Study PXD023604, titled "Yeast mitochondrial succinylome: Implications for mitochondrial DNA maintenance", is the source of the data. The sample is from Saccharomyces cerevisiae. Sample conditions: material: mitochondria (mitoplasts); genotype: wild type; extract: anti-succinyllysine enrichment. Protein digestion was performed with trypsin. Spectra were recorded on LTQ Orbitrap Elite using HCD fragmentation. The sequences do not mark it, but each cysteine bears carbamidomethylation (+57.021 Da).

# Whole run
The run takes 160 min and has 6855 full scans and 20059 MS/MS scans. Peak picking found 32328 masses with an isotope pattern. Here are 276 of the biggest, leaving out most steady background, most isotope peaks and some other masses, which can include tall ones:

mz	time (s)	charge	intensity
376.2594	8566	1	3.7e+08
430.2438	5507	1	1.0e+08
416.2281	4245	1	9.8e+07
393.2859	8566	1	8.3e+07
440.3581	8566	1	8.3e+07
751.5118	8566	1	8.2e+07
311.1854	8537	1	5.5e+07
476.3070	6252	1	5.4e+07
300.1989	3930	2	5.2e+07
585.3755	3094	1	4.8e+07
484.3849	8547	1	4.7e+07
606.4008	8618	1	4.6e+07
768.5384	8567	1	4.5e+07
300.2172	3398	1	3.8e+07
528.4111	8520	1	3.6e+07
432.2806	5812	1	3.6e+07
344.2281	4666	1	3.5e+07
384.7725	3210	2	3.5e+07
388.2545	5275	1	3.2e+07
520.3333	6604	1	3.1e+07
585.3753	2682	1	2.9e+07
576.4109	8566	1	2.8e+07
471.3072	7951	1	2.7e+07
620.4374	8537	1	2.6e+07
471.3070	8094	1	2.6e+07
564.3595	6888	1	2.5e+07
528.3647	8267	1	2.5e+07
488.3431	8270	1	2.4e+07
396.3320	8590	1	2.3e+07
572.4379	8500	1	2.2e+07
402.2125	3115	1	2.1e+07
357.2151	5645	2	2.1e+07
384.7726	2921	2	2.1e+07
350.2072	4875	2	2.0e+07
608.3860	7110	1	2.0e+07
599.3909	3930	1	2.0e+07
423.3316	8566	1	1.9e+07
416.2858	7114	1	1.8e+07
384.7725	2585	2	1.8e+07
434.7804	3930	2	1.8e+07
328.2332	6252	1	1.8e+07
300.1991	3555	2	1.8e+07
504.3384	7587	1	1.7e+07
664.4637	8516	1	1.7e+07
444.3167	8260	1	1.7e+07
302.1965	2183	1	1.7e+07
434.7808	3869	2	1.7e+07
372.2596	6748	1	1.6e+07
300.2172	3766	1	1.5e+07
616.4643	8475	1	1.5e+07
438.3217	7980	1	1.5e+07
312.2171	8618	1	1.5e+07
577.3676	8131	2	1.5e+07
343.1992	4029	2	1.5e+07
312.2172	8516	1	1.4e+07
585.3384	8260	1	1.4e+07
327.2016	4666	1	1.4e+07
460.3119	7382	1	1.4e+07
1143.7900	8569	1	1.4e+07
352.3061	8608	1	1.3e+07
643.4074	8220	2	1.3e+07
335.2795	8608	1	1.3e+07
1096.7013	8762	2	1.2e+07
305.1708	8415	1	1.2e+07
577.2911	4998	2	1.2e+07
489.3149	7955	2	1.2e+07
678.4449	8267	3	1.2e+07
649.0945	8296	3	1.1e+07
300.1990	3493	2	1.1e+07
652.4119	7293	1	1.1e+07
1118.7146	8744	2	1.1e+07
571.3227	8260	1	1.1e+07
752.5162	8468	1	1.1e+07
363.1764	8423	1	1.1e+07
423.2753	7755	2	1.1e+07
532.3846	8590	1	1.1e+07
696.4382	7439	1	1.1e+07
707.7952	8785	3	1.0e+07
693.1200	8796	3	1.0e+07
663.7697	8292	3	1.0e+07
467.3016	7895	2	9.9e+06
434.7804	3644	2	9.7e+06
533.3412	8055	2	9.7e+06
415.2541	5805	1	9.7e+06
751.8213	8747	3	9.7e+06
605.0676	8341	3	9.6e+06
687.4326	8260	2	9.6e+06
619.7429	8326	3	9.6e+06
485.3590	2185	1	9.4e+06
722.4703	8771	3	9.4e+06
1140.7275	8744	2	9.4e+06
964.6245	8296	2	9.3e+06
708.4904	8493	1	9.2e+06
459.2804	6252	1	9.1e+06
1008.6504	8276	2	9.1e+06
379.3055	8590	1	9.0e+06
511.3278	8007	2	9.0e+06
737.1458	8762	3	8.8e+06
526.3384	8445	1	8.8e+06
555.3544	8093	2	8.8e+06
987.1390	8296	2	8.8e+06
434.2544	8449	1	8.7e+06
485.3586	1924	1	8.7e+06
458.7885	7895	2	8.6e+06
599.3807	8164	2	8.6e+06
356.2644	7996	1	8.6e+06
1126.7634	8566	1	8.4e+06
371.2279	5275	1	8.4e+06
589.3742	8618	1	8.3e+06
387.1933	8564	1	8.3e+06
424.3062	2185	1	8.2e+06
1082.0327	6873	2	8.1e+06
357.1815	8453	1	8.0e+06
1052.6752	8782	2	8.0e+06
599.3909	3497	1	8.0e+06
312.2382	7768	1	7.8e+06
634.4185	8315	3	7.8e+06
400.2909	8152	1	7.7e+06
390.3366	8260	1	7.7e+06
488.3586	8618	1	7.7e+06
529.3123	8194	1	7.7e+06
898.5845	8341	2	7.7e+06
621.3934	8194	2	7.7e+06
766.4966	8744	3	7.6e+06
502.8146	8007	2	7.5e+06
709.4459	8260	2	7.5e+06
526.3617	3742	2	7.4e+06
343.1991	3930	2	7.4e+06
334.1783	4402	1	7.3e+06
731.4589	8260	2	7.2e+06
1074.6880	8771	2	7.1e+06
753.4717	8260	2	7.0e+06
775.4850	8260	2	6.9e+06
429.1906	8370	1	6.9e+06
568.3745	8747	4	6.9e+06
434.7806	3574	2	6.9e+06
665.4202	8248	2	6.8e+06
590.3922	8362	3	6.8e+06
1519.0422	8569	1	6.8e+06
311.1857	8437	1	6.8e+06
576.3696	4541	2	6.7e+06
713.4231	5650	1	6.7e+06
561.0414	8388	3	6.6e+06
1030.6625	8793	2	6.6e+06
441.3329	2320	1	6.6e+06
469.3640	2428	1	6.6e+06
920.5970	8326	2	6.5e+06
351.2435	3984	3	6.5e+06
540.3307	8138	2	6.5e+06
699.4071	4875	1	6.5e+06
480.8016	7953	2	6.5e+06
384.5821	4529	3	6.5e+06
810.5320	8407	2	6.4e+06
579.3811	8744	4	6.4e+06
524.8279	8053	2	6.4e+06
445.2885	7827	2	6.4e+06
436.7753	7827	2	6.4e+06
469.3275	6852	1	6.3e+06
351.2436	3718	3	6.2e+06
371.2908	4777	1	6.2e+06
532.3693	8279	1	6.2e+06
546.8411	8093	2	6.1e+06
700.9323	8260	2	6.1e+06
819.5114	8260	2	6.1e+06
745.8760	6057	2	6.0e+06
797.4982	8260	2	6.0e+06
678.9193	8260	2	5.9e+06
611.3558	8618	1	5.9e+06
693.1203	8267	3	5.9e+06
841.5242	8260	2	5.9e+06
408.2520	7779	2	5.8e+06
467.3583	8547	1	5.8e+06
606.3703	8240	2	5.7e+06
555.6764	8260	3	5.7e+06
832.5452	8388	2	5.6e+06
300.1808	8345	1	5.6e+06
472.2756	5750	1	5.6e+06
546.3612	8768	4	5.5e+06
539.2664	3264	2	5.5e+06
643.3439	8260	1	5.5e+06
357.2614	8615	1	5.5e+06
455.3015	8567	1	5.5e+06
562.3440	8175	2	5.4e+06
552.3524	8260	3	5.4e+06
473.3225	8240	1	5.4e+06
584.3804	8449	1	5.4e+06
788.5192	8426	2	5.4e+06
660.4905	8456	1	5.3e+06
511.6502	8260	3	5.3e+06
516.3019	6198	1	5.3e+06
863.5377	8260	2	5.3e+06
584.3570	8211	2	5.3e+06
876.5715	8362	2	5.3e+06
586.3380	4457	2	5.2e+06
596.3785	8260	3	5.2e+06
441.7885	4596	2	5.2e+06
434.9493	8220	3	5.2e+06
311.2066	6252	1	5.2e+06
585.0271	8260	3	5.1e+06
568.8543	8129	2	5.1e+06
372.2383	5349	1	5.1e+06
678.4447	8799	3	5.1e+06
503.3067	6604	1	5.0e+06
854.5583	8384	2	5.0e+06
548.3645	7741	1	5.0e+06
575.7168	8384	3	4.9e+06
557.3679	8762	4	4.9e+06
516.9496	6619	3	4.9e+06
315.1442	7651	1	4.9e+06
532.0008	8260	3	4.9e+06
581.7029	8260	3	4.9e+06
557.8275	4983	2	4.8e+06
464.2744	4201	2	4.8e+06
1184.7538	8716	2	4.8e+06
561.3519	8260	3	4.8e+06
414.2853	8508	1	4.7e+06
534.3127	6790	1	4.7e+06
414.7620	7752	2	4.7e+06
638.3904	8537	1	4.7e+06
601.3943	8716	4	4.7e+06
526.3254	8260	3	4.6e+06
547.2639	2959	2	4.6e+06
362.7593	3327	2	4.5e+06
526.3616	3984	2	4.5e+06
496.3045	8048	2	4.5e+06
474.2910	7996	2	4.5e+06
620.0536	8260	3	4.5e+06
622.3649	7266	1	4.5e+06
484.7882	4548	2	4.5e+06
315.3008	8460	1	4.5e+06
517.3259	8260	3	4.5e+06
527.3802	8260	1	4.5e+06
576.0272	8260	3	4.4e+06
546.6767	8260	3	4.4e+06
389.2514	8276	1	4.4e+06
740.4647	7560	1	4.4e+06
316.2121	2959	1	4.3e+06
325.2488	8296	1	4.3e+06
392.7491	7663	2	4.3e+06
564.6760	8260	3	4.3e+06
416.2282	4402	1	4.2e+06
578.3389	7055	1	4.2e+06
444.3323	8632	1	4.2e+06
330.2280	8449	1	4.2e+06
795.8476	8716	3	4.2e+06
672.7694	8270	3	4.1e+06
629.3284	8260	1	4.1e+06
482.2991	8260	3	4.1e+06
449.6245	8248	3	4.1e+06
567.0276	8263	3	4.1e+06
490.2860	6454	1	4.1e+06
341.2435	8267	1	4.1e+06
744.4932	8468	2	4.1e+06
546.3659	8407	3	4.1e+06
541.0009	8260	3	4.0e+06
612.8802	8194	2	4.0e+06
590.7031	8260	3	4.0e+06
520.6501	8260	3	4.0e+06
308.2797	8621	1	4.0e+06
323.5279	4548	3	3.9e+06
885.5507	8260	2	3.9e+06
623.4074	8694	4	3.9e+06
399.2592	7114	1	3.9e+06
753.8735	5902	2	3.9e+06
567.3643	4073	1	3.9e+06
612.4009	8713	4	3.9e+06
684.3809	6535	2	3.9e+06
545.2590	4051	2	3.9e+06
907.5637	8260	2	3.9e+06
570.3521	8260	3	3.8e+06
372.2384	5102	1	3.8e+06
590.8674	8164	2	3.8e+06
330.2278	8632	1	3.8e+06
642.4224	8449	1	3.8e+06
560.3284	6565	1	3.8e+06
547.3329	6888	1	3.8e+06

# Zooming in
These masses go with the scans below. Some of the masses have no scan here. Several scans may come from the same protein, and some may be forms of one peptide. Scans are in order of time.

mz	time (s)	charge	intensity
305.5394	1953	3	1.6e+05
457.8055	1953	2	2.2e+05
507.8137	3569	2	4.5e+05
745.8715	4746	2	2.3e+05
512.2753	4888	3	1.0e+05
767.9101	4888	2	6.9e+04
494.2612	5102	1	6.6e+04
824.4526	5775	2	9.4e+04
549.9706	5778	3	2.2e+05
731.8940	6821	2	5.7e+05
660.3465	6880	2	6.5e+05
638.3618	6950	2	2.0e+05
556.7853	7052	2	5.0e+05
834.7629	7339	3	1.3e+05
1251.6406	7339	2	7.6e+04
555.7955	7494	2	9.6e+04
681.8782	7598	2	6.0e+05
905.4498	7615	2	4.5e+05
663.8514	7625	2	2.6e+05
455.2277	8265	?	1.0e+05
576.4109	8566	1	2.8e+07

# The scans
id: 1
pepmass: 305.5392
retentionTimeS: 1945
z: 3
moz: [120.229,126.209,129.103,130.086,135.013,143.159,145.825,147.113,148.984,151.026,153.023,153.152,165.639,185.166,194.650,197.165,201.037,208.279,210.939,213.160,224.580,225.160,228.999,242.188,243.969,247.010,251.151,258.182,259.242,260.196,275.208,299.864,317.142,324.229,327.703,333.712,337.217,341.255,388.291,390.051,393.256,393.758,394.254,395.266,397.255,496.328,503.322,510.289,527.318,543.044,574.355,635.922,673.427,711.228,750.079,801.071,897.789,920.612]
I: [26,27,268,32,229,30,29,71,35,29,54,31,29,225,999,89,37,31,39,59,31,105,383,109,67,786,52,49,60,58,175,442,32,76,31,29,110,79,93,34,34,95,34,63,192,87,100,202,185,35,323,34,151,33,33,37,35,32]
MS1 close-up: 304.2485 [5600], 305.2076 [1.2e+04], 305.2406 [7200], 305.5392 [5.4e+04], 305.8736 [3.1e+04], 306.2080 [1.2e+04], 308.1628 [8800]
Peaks accounted for: y_1 +K (147.113), y_2 +K (275.208), y_3 +L (388.291), y_3 2+ (194.650), y_4 +D (503.322), y_5 +A (574.355), y_6 +V (673.427), y_6 2+ (337.217), y_7 2+ +I (393.758), b_2 +KI (242.188), b_3 +V (341.255), b_5 +AD (527.318), y_1-H2O (129.103), y_1-NH3 (130.086), y_2-NH3 (258.182), b_2-NH3 (225.160), b_3-NH3 (324.229), b_4-NH3 (395.266), b_5-NH3 (510.289), parent-NH3 3+ (299.864), int. IV-CO (185.166), int. IV (213.160)
Sequence: KIVADLKK
Probability correct: 99%

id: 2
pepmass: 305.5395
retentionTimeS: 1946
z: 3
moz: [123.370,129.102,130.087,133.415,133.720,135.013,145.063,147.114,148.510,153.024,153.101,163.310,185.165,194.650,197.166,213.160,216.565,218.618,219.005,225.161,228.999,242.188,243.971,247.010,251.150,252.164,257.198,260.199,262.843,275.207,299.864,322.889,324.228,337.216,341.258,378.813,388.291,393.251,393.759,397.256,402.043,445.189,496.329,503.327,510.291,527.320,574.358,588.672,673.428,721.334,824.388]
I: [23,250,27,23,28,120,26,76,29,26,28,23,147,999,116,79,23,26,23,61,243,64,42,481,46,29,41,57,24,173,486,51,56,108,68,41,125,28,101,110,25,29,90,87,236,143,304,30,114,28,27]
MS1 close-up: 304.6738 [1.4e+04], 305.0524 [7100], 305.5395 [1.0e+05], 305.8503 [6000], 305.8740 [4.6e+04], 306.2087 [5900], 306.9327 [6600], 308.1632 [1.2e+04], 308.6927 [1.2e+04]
Same precursor as scan 1 and at about the same time. Shared peaks include that scan's y_2, y_3, y_3 2+, y_4, y_5, y_6, y_6 2+ and y_7 2+.
Peaks accounted for: y_1 +K (147.114), y_2 +K (275.207), y_3 +L (388.291), y_3 2+ (194.650), y_4 +D (503.327), y_4 2+ (252.164), y_5 +A (574.358), y_6 +V (673.428), y_6 2+ (337.216), y_7 2+ +I (393.759), y_7 3+ (262.843), b_2 +KI (242.188), b_3 +V (341.258), b_5 +AD (527.320), y_1-H2O (129.102), y_1-NH3 (130.087), y_2-H2O (257.198), b_2-NH3 (225.161), b_3-NH3 (324.228), b_5-NH3 (510.291), parent-NH3 3+ (299.864), int. IV-CO (185.165), int. IV (213.160)
Sequence: KIVADLKK
Probability correct: 99%

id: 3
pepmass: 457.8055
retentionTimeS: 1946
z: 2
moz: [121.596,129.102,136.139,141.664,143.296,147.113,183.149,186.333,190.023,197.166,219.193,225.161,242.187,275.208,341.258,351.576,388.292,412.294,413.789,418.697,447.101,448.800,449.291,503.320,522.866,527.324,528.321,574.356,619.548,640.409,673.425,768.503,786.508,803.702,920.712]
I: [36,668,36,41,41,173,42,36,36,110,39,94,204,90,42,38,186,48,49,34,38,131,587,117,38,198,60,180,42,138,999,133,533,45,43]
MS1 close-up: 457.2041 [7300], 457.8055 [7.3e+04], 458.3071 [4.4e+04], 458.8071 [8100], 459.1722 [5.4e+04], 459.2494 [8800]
The same neutral mass as scan 2, at another charge and at about the same time. Recurring here: that scan's b_3, b_5, y_1, y_2, y_3, y_4, y_5 and y_6.
Peaks accounted for: y_1 +K (147.113), y_2 +K (275.208), y_3 +L (388.292), y_4 +D (503.320), y_5 +A (574.356), y_6 +V (673.425), y_7 +I (786.508), b_2 +KI (242.187), b_3 +V (341.258), b_4 +A (412.294), b_5 +D (527.324), b_6 +L (640.409), b_7 +K (768.503), y_1-H2O (129.102), b_2-NH3 (225.161), parent-H2O 2+ (448.800), parent-NH3 2+ (449.291)
Sequence: KIVADLKK
Probability correct: 99%

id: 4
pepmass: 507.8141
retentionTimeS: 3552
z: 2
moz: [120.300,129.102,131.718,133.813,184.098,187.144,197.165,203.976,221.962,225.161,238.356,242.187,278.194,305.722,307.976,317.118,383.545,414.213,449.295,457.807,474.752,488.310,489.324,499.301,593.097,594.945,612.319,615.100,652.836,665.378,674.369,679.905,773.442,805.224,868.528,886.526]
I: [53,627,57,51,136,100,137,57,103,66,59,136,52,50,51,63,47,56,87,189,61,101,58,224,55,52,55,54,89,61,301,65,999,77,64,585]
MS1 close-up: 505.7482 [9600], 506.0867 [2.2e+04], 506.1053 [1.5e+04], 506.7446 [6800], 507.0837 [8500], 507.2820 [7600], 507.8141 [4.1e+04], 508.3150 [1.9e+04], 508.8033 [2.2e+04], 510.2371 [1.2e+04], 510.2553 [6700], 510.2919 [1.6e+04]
Relative to scan 2, this peptide measures about 100.02 Da heavier. Recurring here: that scan's b_2. Shifted by that mass: that scan's y_3 to 488.310, y_5 to 674.369, y_6 to 773.442.
Peaks accounted for: y_3 +LK(+100.02)K (488.310), y_5 +AD (674.369), y_6 +V (773.442), y_7 +I (886.526), b_2 +KI (242.187), y_1-H2O (129.102), b_2-NH3 (225.161), parent-NH3 2+ (499.301)
Sequence: KIVADLK(+100.02)K
Probability correct: 70%
Not ruled out: KIVADLKK(+100.02), probability 30%
The site of the modification is ambiguous.

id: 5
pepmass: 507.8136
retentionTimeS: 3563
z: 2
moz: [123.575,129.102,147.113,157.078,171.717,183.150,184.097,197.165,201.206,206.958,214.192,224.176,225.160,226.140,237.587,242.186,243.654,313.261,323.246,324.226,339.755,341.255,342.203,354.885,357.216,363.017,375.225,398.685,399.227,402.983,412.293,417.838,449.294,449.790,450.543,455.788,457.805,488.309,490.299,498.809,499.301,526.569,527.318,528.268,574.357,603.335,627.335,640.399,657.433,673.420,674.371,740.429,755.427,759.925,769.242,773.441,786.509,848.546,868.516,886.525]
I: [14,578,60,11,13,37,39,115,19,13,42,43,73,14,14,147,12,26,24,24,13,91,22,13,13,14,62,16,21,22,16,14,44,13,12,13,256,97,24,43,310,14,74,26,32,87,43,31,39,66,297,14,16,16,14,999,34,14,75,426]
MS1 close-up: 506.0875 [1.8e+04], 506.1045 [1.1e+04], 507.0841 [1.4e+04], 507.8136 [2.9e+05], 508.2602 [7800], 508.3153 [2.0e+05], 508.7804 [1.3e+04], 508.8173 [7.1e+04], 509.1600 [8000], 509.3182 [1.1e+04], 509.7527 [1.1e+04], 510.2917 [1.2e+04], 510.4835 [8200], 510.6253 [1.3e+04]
Compared with scan 2, the neutral mass is about 100.02 Da heavier. Shared peaks include that scan's b_2, b_3, b_5 and y_1. Moved by the same mass: that scan's y_2 to 375.225, y_3 to 488.309, y_4 to 603.335, y_5 to 674.371, y_6 to 773.441.
Peaks accounted for: y_1 +K (147.113), y_2 +K(+100.02) (375.225), y_3 +L (488.309), y_4 +D (603.335), y_5 +A (674.371), y_6 +V (773.441), y_7 +I (886.525), b_2 +KI (242.186), b_3 +V (341.255), b_4 +A (412.293), b_5 +D (527.318), b_6 +L (640.399), b_7 +K(+100.02) (868.516), y_1-H2O (129.102), y_2-H2O (357.216), y_6-H2O (755.427), b_2-H2O (224.176), b_2-NH3 (225.160), b_3-H2O (323.246), b_3-NH3 (324.226), a_2 (214.192), a_3 (313.261), parent-H2O 2+ (498.809), parent-NH3 2+ (499.301), int. LK(+100.02) (342.203), int. IVAD (399.227), int. ADLK(+100.02) (528.268)
Sequence: KIVADLK(+100.02)K
Probability correct: 99%

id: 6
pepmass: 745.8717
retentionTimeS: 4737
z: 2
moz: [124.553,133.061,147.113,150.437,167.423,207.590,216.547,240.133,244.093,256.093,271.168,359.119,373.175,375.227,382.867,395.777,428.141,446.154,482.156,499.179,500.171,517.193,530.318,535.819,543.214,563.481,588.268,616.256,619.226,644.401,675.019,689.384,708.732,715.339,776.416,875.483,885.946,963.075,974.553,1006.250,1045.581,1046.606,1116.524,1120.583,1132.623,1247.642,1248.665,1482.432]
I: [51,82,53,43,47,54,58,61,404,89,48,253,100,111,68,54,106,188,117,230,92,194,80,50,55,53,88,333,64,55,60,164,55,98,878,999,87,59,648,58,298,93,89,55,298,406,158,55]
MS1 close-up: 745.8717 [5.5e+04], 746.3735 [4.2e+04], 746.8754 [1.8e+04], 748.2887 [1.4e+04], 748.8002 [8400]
Peaks accounted for: y_1 +K (147.113), y_2 +K(+100.02) (375.227), y_5 +SNI (689.384), y_6 +S (776.416), y_7 +V (875.483), y_8 +V (974.553), y_9 +A (1045.581), y_10 +S (1132.623), y_11 +D (1247.642), b_2 +DQ (244.093), b_3 +D (359.119), b_4 +S (446.154), b_5 +A (517.193), b_6 +V (616.256), b_7 +V (715.339), b_11 (1116.524), b_4-H2O (428.141), b_5-H2O (499.179), b_5-NH3 (500.171), int. DSAV (373.175)
Sequence: DQDSAVVSSNIK(+100.02)K
Probability correct: 95%

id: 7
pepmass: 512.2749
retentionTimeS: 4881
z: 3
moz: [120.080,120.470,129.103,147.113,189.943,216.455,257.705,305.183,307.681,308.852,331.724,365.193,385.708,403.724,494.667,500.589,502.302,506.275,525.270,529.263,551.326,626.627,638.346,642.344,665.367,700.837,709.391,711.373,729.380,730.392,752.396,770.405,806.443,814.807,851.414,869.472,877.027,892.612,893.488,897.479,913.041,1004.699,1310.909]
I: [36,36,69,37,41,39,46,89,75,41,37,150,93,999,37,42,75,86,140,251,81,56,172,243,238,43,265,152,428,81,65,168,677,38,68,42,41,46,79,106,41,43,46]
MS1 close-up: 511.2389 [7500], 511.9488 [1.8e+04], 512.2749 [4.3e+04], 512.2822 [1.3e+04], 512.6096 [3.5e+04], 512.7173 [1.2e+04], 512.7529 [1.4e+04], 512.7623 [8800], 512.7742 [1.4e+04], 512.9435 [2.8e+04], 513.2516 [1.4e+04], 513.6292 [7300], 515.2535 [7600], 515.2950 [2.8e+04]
Peaks accounted for: y_1 +K (147.113), y_4 +NYT (525.270), y_5 +I (638.346), y_6 +A (709.391), y_7 +P (806.443), y_7 2+ (403.724), y_8 +S (893.488), b_4 (529.263), b_5 +L (642.344), b_6 +S (729.380), b_6 2+ (365.193), b_8 +PA (897.479), y_1-H2O (129.103), b_6-H2O (711.373), a_8 (869.472), parent-H2O 3+ (506.275)
Sequence: K(+100.02)GKDLSPAINYTK
Probability correct: 65%
Not ruled out: KGK(+100.02)DLSPAINYTK, probability 35%
The site of the modification is ambiguous.

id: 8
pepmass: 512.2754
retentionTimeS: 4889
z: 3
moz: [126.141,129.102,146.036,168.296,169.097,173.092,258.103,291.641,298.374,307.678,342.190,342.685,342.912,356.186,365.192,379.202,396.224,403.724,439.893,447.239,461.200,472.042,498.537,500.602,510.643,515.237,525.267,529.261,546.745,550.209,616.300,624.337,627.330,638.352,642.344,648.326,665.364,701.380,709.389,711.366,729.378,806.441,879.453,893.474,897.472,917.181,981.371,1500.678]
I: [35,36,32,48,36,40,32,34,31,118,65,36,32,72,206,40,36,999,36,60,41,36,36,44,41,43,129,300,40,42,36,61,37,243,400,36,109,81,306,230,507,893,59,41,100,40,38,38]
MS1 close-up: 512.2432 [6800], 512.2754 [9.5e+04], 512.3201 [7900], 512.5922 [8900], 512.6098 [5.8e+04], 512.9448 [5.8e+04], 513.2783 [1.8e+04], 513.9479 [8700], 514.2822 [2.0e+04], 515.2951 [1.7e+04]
Peaks accounted for: y_4 (525.267), y_5 +I (638.352), y_6 +A (709.389), y_7 +P (806.441), y_7 2+ (403.724), y_8 +S (893.474), y_8 2+ (447.239), b_4 (529.261), b_5 +L (642.344), b_6 +S (729.378), b_6 2+ (365.192), b_8 +PA (897.472), y_1-H2O (129.102), b_2-NH3 (169.097), b_3-H2O (396.224), b_5-H2O (624.337), b_6-H2O (711.366), b_6-H2O 2+ (356.186), b_8-H2O (879.453), a_6 (701.380)
Sequence: KGK(+100.02)DLSPAINYTK
Probability correct: 90%
Not ruled out: K(+100.02)GKDLSPAINYTK, probability 10%
The site of the modification is ambiguous.

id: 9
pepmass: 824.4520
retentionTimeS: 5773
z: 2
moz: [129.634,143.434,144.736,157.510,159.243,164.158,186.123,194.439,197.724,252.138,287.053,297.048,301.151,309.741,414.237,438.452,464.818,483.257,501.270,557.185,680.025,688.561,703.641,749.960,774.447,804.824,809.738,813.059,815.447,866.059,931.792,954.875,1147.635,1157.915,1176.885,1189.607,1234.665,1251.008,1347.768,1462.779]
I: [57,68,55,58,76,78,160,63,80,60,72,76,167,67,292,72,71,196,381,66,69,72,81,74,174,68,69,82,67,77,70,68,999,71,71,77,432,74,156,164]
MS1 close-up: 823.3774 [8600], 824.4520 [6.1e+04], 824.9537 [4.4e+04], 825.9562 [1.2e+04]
Peaks accounted for: y_9 (1147.635), y_10 +S (1234.665), y_11 +L (1347.768), y_12 +D (1462.779), b_2 +GK (186.123), b_3 +D (301.151), b_4 +L (414.237), b_5 +S (501.270), b_5-H2O (483.257), parent-H2O 2+ (815.447)
Sequence: GKDLSPAINYTK(+100.02)LK
Probability correct: 45%
Not ruled out: GKDLSPAINYTKLK(+100.02), probability 40%
The site of the modification is ambiguous.

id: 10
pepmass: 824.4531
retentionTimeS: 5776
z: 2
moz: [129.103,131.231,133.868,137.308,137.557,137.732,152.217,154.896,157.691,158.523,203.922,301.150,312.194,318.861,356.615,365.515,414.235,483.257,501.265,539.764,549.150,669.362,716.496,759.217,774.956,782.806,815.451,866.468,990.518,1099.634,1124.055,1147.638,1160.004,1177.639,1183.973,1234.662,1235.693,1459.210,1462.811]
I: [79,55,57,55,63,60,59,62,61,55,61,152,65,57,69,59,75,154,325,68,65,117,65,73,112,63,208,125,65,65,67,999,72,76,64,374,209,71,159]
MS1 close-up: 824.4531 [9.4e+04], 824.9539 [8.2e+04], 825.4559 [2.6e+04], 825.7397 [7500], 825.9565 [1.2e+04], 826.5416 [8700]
Peaks accounted for: y_6 (866.468), y_9 +PAI (1147.638), y_10 +S (1234.662), b_3 +GKD (301.150), b_4 +L (414.235), b_5 +S (501.265), b_7 +PA (669.362), y_1-H2O (129.103), b_5-H2O (483.257), parent-H2O 2+ (815.451)
Sequence: GKDLSPAINYTK(+100.02)LK
Probability correct: 85%
Not ruled out: anything else, probability 15%

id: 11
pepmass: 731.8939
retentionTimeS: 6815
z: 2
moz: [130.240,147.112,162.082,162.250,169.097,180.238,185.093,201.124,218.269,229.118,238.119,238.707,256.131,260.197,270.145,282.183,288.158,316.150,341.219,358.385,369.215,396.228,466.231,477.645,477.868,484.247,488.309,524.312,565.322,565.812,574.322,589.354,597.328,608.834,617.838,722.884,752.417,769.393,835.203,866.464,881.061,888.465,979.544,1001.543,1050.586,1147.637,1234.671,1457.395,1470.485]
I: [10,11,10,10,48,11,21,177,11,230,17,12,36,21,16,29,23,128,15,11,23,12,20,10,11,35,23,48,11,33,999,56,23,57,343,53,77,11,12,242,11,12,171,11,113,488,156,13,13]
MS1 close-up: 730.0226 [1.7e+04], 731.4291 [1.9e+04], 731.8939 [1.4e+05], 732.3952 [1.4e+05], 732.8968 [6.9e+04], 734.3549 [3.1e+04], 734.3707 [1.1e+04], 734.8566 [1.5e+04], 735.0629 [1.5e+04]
Relative to scan 10, the neutral mass is about 185.12 Da lighter. The peaks in common include scan 10's y_6, y_9 and y_10. Moved by the same mass: that scan's b_4 to 229.118 (b_2 here), b_5 to 316.150 (b_3 here).
Peaks accounted for: y_1 +K (147.112), y_2 +L (260.197), y_3 +K(+100.02) (488.309), y_4 +T (589.354), y_5 +Y (752.417), y_6 +N (866.464), y_7 +I (979.544), y_8 +A (1050.586), y_9 +P (1147.637), y_9 2+ (574.322), y_10 +S (1234.671), y_10 2+ (617.838), b_2 +DL (229.118), b_3 +S (316.150), b_6 +PAI (597.328), y_9-H2O 2+ (565.322), y_9-NH3 2+ (565.812), y_10-H2O 2+ (608.834), b_5-H2O (466.231), a_2 (201.124), a_3 (288.158), parent-H2O 2+ (722.884), int. PA (169.097), int. SP (185.093), int. SPA-H2O (238.119), int. SPA (256.131), int. PAI (282.183), int. LSPA (369.215), int. PAIN (396.228)
Sequence: DLSPAINYTK(+100.02)LK
Probability correct: 98%

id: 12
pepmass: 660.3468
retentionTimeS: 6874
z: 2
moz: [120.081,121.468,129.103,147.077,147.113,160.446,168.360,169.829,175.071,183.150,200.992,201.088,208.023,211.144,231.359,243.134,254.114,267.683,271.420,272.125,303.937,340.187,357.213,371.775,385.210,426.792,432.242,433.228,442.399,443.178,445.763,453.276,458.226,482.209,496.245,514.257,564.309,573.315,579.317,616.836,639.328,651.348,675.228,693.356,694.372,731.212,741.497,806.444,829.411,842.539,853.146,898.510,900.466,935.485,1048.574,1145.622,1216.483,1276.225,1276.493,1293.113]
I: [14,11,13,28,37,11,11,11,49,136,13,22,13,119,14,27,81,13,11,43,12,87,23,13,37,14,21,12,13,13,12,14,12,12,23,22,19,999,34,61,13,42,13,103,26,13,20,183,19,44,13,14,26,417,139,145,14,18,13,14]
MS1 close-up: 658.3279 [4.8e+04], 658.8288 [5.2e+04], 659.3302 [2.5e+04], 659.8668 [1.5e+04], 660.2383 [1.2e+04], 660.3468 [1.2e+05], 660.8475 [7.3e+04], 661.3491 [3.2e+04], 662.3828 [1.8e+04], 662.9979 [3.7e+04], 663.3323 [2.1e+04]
Peaks accounted for: y_1 +K (147.113), y_4 +DAV (432.242), y_5 +F (579.317), y_6 +N (693.356), y_7 +L (806.444), y_8 +E (935.485), y_9 +I (1048.574), y_10 +P (1145.622), y_10 2+ (573.315), y_11 2+ +S (616.836), b_2 +SS (175.071), b_3 +P (272.125), b_4 +I (385.210), b_5 +E (514.257), y_1-H2O (129.103), y_10-H2O 2+ (564.309), b_3-H2O (254.114), b_5-H2O (496.245), a_2 (147.077), a_4 (357.213), parent-H2O 2+ (651.348), int. PI-CO (183.150), int. PI (211.144), int. IE (243.134), int. PIE (340.187), immonium F (120.081)
Sequence: SSPIELNFDAVK
Probability correct: 99%

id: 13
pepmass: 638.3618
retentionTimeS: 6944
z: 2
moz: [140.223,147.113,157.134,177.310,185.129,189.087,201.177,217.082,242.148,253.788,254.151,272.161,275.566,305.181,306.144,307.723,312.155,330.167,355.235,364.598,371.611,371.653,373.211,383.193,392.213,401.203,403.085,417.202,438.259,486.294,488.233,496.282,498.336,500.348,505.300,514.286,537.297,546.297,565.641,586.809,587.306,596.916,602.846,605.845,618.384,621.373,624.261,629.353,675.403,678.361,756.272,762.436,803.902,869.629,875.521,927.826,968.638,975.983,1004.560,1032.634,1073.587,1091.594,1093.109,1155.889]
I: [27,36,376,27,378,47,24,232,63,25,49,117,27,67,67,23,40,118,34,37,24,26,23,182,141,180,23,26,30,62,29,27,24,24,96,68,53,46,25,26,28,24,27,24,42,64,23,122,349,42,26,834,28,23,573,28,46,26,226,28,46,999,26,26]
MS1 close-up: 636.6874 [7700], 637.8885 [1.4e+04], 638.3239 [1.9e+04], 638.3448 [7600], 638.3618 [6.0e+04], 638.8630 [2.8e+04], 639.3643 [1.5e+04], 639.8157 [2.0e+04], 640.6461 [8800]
Peaks accounted for: y_1 +K (147.113), y_3 +SA (305.181), y_4 +S (392.213), y_5 +I (505.300), y_6 +L (618.384), y_7 +G (675.403), y_8 +S (762.436), y_9 +L (875.521), y_9 2+ (438.259), y_10 +E (1004.560), y_11 +S (1091.594), y_11 2+ (546.297), y_12 2+ +L (602.846), b_2 +AL (185.129), b_3 +S (272.161), b_4 +E (401.203), b_5 +L (514.286), y_8-NH3 2+ (373.211), y_11-H2O (1073.587), y_11-H2O 2+ (537.297), b_3-H2O (254.151), b_4-H2O (383.193), b_5-H2O (496.282), a_2 (157.134), a_5 (486.294), parent-H2O 2+ (629.353), int. SE-CO (189.087), int. SE (217.082), int. LSE-H2O (312.155), int. LSE (330.167)
Sequence: ALSELSGLISSAK
Probability correct: 99%

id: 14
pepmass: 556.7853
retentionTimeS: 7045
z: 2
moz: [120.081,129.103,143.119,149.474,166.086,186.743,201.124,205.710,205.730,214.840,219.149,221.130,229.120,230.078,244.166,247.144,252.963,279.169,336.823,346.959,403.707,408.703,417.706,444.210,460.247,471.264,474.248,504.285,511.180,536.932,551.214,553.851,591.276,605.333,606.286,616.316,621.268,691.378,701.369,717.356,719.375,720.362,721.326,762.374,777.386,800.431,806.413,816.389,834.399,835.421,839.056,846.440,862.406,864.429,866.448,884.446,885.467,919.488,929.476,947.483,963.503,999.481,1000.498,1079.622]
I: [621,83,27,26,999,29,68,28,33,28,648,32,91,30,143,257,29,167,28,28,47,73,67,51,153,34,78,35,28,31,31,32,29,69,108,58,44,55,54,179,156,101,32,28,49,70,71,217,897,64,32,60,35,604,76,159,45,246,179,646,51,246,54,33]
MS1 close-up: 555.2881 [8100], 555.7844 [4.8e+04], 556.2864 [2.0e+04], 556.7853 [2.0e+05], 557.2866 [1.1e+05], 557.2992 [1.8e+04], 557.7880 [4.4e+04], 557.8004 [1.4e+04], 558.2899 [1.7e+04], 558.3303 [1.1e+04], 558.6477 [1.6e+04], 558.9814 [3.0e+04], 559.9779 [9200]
Peaks accounted for: y_1 +F (166.086), y_2 +L (279.169), y_8 (884.446), y_9 +D (999.481), b_2 +LD (229.120), b_4 +KF (504.285), b_5 +T (605.333), b_6 +D (720.362), b_7 +G (777.386), b_8 +G (834.399), b_8 2+ (417.706), b_9 +L (947.483), b_9 2+ (474.248), y_6-H2O (591.276), y_8-H2O (866.448), b_8-H2O (816.389), b_8-H2O 2+ (408.703), b_9-H2O (929.476), a_2 (201.124), a_8 (806.413), a_9 (919.488), int. DGG (230.078), immonium F (120.081)
Sequence: LDKFTDGGLF
Probability correct: 99%

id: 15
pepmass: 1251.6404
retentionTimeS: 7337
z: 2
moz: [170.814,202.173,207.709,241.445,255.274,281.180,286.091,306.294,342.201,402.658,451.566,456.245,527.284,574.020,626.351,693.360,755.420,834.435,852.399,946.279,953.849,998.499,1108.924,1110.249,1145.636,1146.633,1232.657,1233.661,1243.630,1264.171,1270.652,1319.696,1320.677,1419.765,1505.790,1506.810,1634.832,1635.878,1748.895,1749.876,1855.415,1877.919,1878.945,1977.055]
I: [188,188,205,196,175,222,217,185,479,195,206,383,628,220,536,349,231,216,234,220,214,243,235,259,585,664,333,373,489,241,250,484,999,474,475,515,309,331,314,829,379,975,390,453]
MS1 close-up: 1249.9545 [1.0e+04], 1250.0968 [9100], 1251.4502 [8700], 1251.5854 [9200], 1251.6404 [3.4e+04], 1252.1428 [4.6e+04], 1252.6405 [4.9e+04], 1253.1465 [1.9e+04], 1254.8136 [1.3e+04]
Peaks accounted for: y_6 (693.360), y_10 (1145.636), y_11 +S (1232.657), y_12 +S (1319.696), y_14 +SV (1505.790), y_15 +E (1634.832), y_16 +N (1748.895), b_2 +LK(+100.02) (342.201), b_3 +N (456.245), b_4 +A (527.284), b_5 +V (626.351), b_11 (1270.652), y_10 M+1 (1146.633), y_11 M+1 (1233.661)
Sequence: LK(+100.02)NAVQNESVSSPIELNFDAVK
Probability correct: 99%

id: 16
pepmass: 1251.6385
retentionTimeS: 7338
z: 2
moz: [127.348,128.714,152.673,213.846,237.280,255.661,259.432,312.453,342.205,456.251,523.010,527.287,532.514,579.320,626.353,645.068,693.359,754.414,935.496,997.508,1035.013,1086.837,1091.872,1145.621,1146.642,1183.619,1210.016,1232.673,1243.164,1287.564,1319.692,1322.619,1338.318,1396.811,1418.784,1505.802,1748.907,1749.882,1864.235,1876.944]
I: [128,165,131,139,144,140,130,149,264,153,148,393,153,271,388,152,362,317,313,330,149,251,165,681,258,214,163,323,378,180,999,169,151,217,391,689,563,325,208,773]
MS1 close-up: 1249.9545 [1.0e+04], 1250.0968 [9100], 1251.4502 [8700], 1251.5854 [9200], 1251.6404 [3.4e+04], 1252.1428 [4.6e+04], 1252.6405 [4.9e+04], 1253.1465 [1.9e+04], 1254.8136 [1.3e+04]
Same precursor as scan 15 and at about the same time. Shared peaks include scan 15's b_4, b_5, y_6, y_10, y_11, y_12, y_14 and y_16.
Peaks accounted for: y_5 (579.320), y_6 +N (693.359), y_8 +EL (935.496), y_10 +PI (1145.621), y_11 +S (1232.673), y_12 +S (1319.692), y_13 +V (1418.784), y_14 +S (1505.802), y_16 +NE (1748.907), y_17 +Q (1876.944), b_2 +LK(+100.02) (342.205), b_3 +N (456.251), b_4 +A (527.287), b_5 +V (626.353), b_6 +Q (754.414), b_8 +NE (997.508), b_10 +SV (1183.619)
Sequence: LK(+100.02)NAVQNESVSSPIELNFDAVK
Probability correct: 99%

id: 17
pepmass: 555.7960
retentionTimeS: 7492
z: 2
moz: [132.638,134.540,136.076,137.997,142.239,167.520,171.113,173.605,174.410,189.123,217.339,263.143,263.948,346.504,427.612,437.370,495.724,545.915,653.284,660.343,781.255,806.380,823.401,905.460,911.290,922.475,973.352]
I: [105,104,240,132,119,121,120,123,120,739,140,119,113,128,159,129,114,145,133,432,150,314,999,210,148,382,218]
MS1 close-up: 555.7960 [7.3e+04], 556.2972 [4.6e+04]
Peaks accounted for: y_2 +AV (189.123), b_2 +LG (171.113), b_5 +K(+100.02)FN (660.343), b_6 +Y (823.401), b_7 +V (922.475), b_6-NH3 (806.380), immonium Y (136.076)
Sequence: LGK(+100.02)FNYVAV
Probability correct: 90%

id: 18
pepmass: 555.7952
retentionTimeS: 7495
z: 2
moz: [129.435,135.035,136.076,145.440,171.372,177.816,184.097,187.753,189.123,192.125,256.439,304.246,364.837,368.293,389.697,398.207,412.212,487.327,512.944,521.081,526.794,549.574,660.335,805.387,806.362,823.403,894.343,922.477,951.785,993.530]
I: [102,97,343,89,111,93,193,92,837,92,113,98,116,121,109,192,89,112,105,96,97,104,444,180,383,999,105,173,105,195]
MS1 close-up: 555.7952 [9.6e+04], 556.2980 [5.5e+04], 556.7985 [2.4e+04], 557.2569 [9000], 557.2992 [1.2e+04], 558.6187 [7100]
Peaks accounted for: y_2 +AV (189.123), b_5 (660.335), b_6 +Y (823.403), b_7 +V (922.477), b_6-H2O (805.387), b_6-NH3 (806.362), immonium Y (136.076)
Sequence: LGK(+100.02)FNYVAV
Probability correct: 40%
Not ruled out: anything else, probability 60%

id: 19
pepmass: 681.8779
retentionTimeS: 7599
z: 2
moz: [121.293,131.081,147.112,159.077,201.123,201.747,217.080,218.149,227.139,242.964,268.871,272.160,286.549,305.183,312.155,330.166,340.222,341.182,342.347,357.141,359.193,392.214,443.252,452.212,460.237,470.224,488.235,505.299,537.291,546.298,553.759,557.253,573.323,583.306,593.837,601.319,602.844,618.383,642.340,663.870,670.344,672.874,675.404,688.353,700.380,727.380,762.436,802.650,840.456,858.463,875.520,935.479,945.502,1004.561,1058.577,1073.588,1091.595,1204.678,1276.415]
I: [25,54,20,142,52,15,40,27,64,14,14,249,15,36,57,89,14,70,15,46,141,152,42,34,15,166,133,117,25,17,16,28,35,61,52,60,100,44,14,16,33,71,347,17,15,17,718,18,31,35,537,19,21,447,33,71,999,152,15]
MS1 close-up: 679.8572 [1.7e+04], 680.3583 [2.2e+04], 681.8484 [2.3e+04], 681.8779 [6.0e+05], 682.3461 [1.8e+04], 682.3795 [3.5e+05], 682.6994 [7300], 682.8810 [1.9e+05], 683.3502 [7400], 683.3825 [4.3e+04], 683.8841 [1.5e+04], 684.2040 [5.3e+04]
Relative to scan 13, this peptide measures about 87.03 Da heavier. Shared peaks include scan 13's y_6, y_7, y_8, y_9, y_10, y_11, y_11 2+ and y_12 2+. Shifted by that mass: that scan's b_2 to 272.160 (b_3 here), b_3 to 359.193 (b_4 here), b_4 to 488.235 (b_5 here), b_5 to 601.319 (b_6 here).
Peaks accounted for: y_1 +K (147.112), y_2 +A (218.149), y_3 +S (305.183), y_4 +S (392.214), y_5 +I (505.299), y_6 +L (618.383), y_7 +G (675.404), y_8 +S (762.436), y_9 +L (875.520), y_10 +E (1004.561), y_11 +S (1091.595), y_11 2+ (546.298), y_12 +L (1204.678), y_12 2+ (602.844), b_2 +SA (159.077), b_3 +L (272.160), b_4 +S (359.193), b_5 +E (488.235), b_6 +L (601.319), b_7 +S (688.353), b_9 +GL (858.463), b_11 +IS (1058.577), y_2-NH3 (201.123), y_11-H2O (1073.588), y_11-H2O 2+ (537.291), y_12-H2O 2+ (593.837), b_4-H2O (341.182), b_5-H2O (470.224), b_6-H2O (583.306), b_7-H2O (670.344), a_2 (131.081), a_5 (460.237), a_6 (573.323), parent-H2O 2+ (672.874), int. SE (217.080), int. LSE-H2O (312.155), int. LSE (330.166), int. LSEL (443.252)
Sequence: SALSELSGLISSAK
Probability correct: 99%

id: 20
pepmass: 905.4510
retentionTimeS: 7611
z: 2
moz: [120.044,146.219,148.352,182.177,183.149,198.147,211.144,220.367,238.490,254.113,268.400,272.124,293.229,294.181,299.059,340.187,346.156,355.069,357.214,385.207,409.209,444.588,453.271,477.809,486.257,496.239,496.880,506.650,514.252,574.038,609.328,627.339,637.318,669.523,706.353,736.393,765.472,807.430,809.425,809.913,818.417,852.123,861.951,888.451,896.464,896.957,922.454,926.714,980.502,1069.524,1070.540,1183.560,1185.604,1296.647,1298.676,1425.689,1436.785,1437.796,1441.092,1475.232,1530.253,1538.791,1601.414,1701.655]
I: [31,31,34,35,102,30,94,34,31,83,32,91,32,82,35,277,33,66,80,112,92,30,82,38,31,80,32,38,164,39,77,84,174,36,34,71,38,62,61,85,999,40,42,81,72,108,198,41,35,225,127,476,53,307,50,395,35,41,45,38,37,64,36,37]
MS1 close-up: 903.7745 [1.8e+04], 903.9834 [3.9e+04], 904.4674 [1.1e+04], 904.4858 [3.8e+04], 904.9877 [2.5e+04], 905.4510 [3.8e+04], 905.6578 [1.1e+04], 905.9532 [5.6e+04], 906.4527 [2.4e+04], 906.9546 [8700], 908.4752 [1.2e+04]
Against scan 12, the neutral mass is about 490.21 Da heavier. Recurring here: scan 12's b_3, b_4 and b_5. Moved by the same mass: that scan's y_1 to 637.318 (y_4 here), y_4 to 922.454 (y_7 here), y_5 to 1069.524 (y_8 here), y_6 to 1183.560 (y_9 here), y_7 to 1296.647 (y_10 here).
Peaks accounted for: y_2 +FK (294.181), y_3 +D (409.209), y_4 +K(+100.02) (637.318), y_5 +V (736.393), y_6 +A (807.430), y_7 +D (922.454), y_8 +F (1069.524), y_9 +N (1183.560), y_10 +L (1296.647), y_11 +E (1425.689), y_12 +I (1538.791), y_13 2+ +P (818.417), b_3 +SSP (272.124), b_4 +I (385.207), b_5 +E (514.252), b_6 +L (627.339), b_8 +NF (888.451), y_13-H2O 2+ (809.425), y_13-NH3 2+ (809.913), b_3-H2O (254.113), b_5-H2O (496.239), b_6-H2O (609.328), a_4 (357.214), a_5 (486.257), int. PI-CO (183.149), int. PI (211.144), int. PIE (340.187), int. PIEL (453.271)
Sequence: SSPIELNFDAVK(+100.02)DFK
Probability correct: 90%

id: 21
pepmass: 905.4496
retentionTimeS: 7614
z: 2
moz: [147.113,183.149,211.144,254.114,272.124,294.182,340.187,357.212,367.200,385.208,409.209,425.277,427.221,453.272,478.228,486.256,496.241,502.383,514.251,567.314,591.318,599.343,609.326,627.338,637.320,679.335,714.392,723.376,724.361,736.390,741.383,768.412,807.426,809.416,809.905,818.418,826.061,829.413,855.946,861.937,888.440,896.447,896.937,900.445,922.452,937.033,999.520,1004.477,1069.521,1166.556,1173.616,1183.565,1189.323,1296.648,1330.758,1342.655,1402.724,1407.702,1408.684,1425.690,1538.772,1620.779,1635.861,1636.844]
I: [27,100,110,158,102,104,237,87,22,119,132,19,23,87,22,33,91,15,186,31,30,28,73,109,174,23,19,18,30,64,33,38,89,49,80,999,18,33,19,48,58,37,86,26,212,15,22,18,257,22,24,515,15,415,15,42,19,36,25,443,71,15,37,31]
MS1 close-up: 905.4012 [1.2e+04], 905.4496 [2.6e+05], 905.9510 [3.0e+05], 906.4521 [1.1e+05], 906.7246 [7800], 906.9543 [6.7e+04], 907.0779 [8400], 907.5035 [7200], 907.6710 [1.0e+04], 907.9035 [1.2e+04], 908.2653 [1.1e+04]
The same precursor as scan 20 and at about the same time. The peaks in common include that scan's y_6, y_7, y_8, y_9, y_10, y_11, y_12 and y_13 2+.
Peaks accounted for: y_1 +K (147.113), y_2 +F (294.182), y_3 +D (409.209), y_4 +K(+100.02) (637.320), y_5 +V (736.390), y_6 +A (807.426), y_7 +D (922.452), y_8 +F (1069.521), y_9 +N (1183.565), y_10 +L (1296.648), y_11 +E (1425.690), y_12 +I (1538.772), y_13 2+ +P (818.418), y_14 2+ +S (861.937), b_3 +SSP (272.124), b_4 +I (385.208), b_5 +E (514.251), b_6 +L (627.338), b_7 +N (741.383), b_8 +F (888.440), y_13-H2O 2+ (809.416), y_13-NH3 2+ (809.905), b_3-H2O (254.114), b_4-H2O (367.200), b_5-H2O (496.241), b_6-H2O (609.326), a_4 (357.212), a_5 (486.256), a_6 (599.343), parent-H2O 2+ (896.447), parent-NH3 2+ (896.937), int. PI-CO (183.149), int. PI (211.144), int. PIE (340.187), int. SPIE (427.221), int. PIEL (453.272), int. PIELN (567.314)
Sequence: SSPIELNFDAVK(+100.02)DFK
Probability correct: 90%

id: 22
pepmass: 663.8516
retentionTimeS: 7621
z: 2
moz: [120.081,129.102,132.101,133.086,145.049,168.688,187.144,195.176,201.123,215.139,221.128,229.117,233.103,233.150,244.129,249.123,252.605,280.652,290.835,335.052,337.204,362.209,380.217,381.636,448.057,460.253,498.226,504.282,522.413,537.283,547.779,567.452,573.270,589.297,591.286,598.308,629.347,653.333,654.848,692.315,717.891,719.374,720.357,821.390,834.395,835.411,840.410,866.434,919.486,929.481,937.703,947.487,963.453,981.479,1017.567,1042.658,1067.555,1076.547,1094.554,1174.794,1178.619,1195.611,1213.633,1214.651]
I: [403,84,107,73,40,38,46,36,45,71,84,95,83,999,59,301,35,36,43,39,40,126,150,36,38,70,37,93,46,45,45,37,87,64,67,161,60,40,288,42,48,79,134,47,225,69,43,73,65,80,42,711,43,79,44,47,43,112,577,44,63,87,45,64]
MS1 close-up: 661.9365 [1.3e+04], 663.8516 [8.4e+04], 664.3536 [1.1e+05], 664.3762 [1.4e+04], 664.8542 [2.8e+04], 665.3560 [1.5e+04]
Against scan 14, this peptide measures about 214.13 Da heavier. Recurring here: that scan's b_2, b_4, b_6, b_8 and b_9. Shifted by that mass: that scan's y_1 to 380.217 (y_3 here), y_9 to 1213.633 (y_11 here).
Peaks accounted for: y_1 +L (132.101), y_2 +T (233.150), y_3 +F (380.217), y_11 (1213.633), b_2 +LD (229.117), b_4 +KF (504.282), b_6 +TD (720.357), b_8 +GG (834.395), b_9 +L (947.487), b_10 +F (1094.554), b_10 2+ (547.779), b_11 +T (1195.611), b_11 2+ (598.308), y_2-H2O (215.139), y_3-H2O (362.209), b_9-H2O (929.481), b_10-H2O (1076.547), b_11-H2O 2+ (589.297), a_2 (201.123), a_9 (919.486), parent-H2O 2+ (654.848), int. FT-CO (221.128), int. DK (244.129), int. FT (249.123), immonium F (120.081)
Sequence: LDKFTDGGLFTL
Probability correct: 99%

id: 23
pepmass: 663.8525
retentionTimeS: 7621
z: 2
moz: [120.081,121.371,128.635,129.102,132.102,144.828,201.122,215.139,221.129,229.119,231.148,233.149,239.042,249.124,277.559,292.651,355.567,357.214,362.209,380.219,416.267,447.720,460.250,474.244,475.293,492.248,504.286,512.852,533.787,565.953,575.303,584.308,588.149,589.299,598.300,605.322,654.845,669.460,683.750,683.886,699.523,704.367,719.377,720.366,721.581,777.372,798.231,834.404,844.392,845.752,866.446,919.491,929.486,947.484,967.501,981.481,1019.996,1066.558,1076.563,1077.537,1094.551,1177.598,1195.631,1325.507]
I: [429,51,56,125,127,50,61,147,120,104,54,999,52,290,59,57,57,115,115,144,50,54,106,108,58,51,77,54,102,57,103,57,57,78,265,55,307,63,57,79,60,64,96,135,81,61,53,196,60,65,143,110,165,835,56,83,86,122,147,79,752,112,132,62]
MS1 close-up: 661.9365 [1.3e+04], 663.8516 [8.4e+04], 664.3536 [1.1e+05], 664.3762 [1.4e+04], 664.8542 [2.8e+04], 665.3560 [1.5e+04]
Same precursor as scan 22 and at about the same time. Recurring here: that scan's b_6, b_8, b_9, b_10, b_11 2+, y_1, y_2 and y_3.
Peaks accounted for: y_1 +L (132.102), y_2 +T (233.149), y_3 +F (380.219), b_2 +LD (229.119), b_3 +K (357.214), b_4 +F (504.286), b_5 +T (605.322), b_6 +D (720.366), b_7 +G (777.372), b_8 +G (834.404), b_9 +L (947.484), b_9 2+ (474.244), b_10 +F (1094.551), b_11 2+ +T (598.300), y_2-H2O (215.139), y_3-H2O (362.209), y_4-H2O (475.293), y_7-H2O (704.367), b_9-H2O (929.486), b_10-NH3 (1077.537), b_11-H2O (1177.598), b_11-H2O 2+ (589.299), a_2 (201.122), a_9 (919.491), a_10 (1066.558), parent-H2O 2+ (654.845), int. FT-CO (221.129), int. FT (249.124), int. DKFT (492.248), immonium F (120.081)
Sequence: LDKFTDGGLFTL
Probability correct: 99%

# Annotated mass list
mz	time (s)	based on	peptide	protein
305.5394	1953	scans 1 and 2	KIVADLKK	QCR2
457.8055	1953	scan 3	KIVADLKK	QCR2
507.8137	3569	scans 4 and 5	KIVADLK(+100.02)K	QCR2
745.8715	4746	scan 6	DQDSAVVSSNIK(+100.02)K	QCR2
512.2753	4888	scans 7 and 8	KGK(+100.02)DLSPAINYTK (site uncertain)	QCR2
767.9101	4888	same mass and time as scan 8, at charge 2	KGK(+100.02)DLSPAINYTK (site uncertain)	QCR2
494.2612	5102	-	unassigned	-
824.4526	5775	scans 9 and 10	GKDLSPAINYTK(+100.02)LK	QCR2
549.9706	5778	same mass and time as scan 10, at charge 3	GKDLSPAINYTK(+100.02)LK	QCR2
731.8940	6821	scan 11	DLSPAINYTK(+100.02)LK	QCR2
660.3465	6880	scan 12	SSPIELNFDAVK	QCR2
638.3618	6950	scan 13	ALSELSGLISSAK	QCR2
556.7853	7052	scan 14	LDKFTDGGLF	QCR2
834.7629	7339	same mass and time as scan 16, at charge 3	LK(+100.02)NAVQNESVSSPIELNFDAVK	QCR2
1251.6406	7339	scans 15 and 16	LK(+100.02)NAVQNESVSSPIELNFDAVK	QCR2
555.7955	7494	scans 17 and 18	LGK(+100.02)FNYVAV	QCR2
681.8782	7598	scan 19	SALSELSGLISSAK	QCR2
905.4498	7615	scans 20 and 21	SSPIELNFDAVK(+100.02)DFK	QCR2
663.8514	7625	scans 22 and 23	LDKFTDGGLFTL	QCR2
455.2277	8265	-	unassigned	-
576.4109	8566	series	probably a PEG-type polymer or detergent, one of a series 44.026 Da apart in neutral mass	-

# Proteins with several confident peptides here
- Scans 1, 2, 3, 4, 5, 6, 7, 8, 9, 10, 11, 12, 13, 14, 15, 16, 17, 19, 20, 21, 22 and 23: 13 peptides of Cytochrome b-c1 complex subunit 2, mitochondrial (QCR2, P07257). These scans cover residues 262-287 and 291-356 of its 368 residues. Scan 18 may belong here too.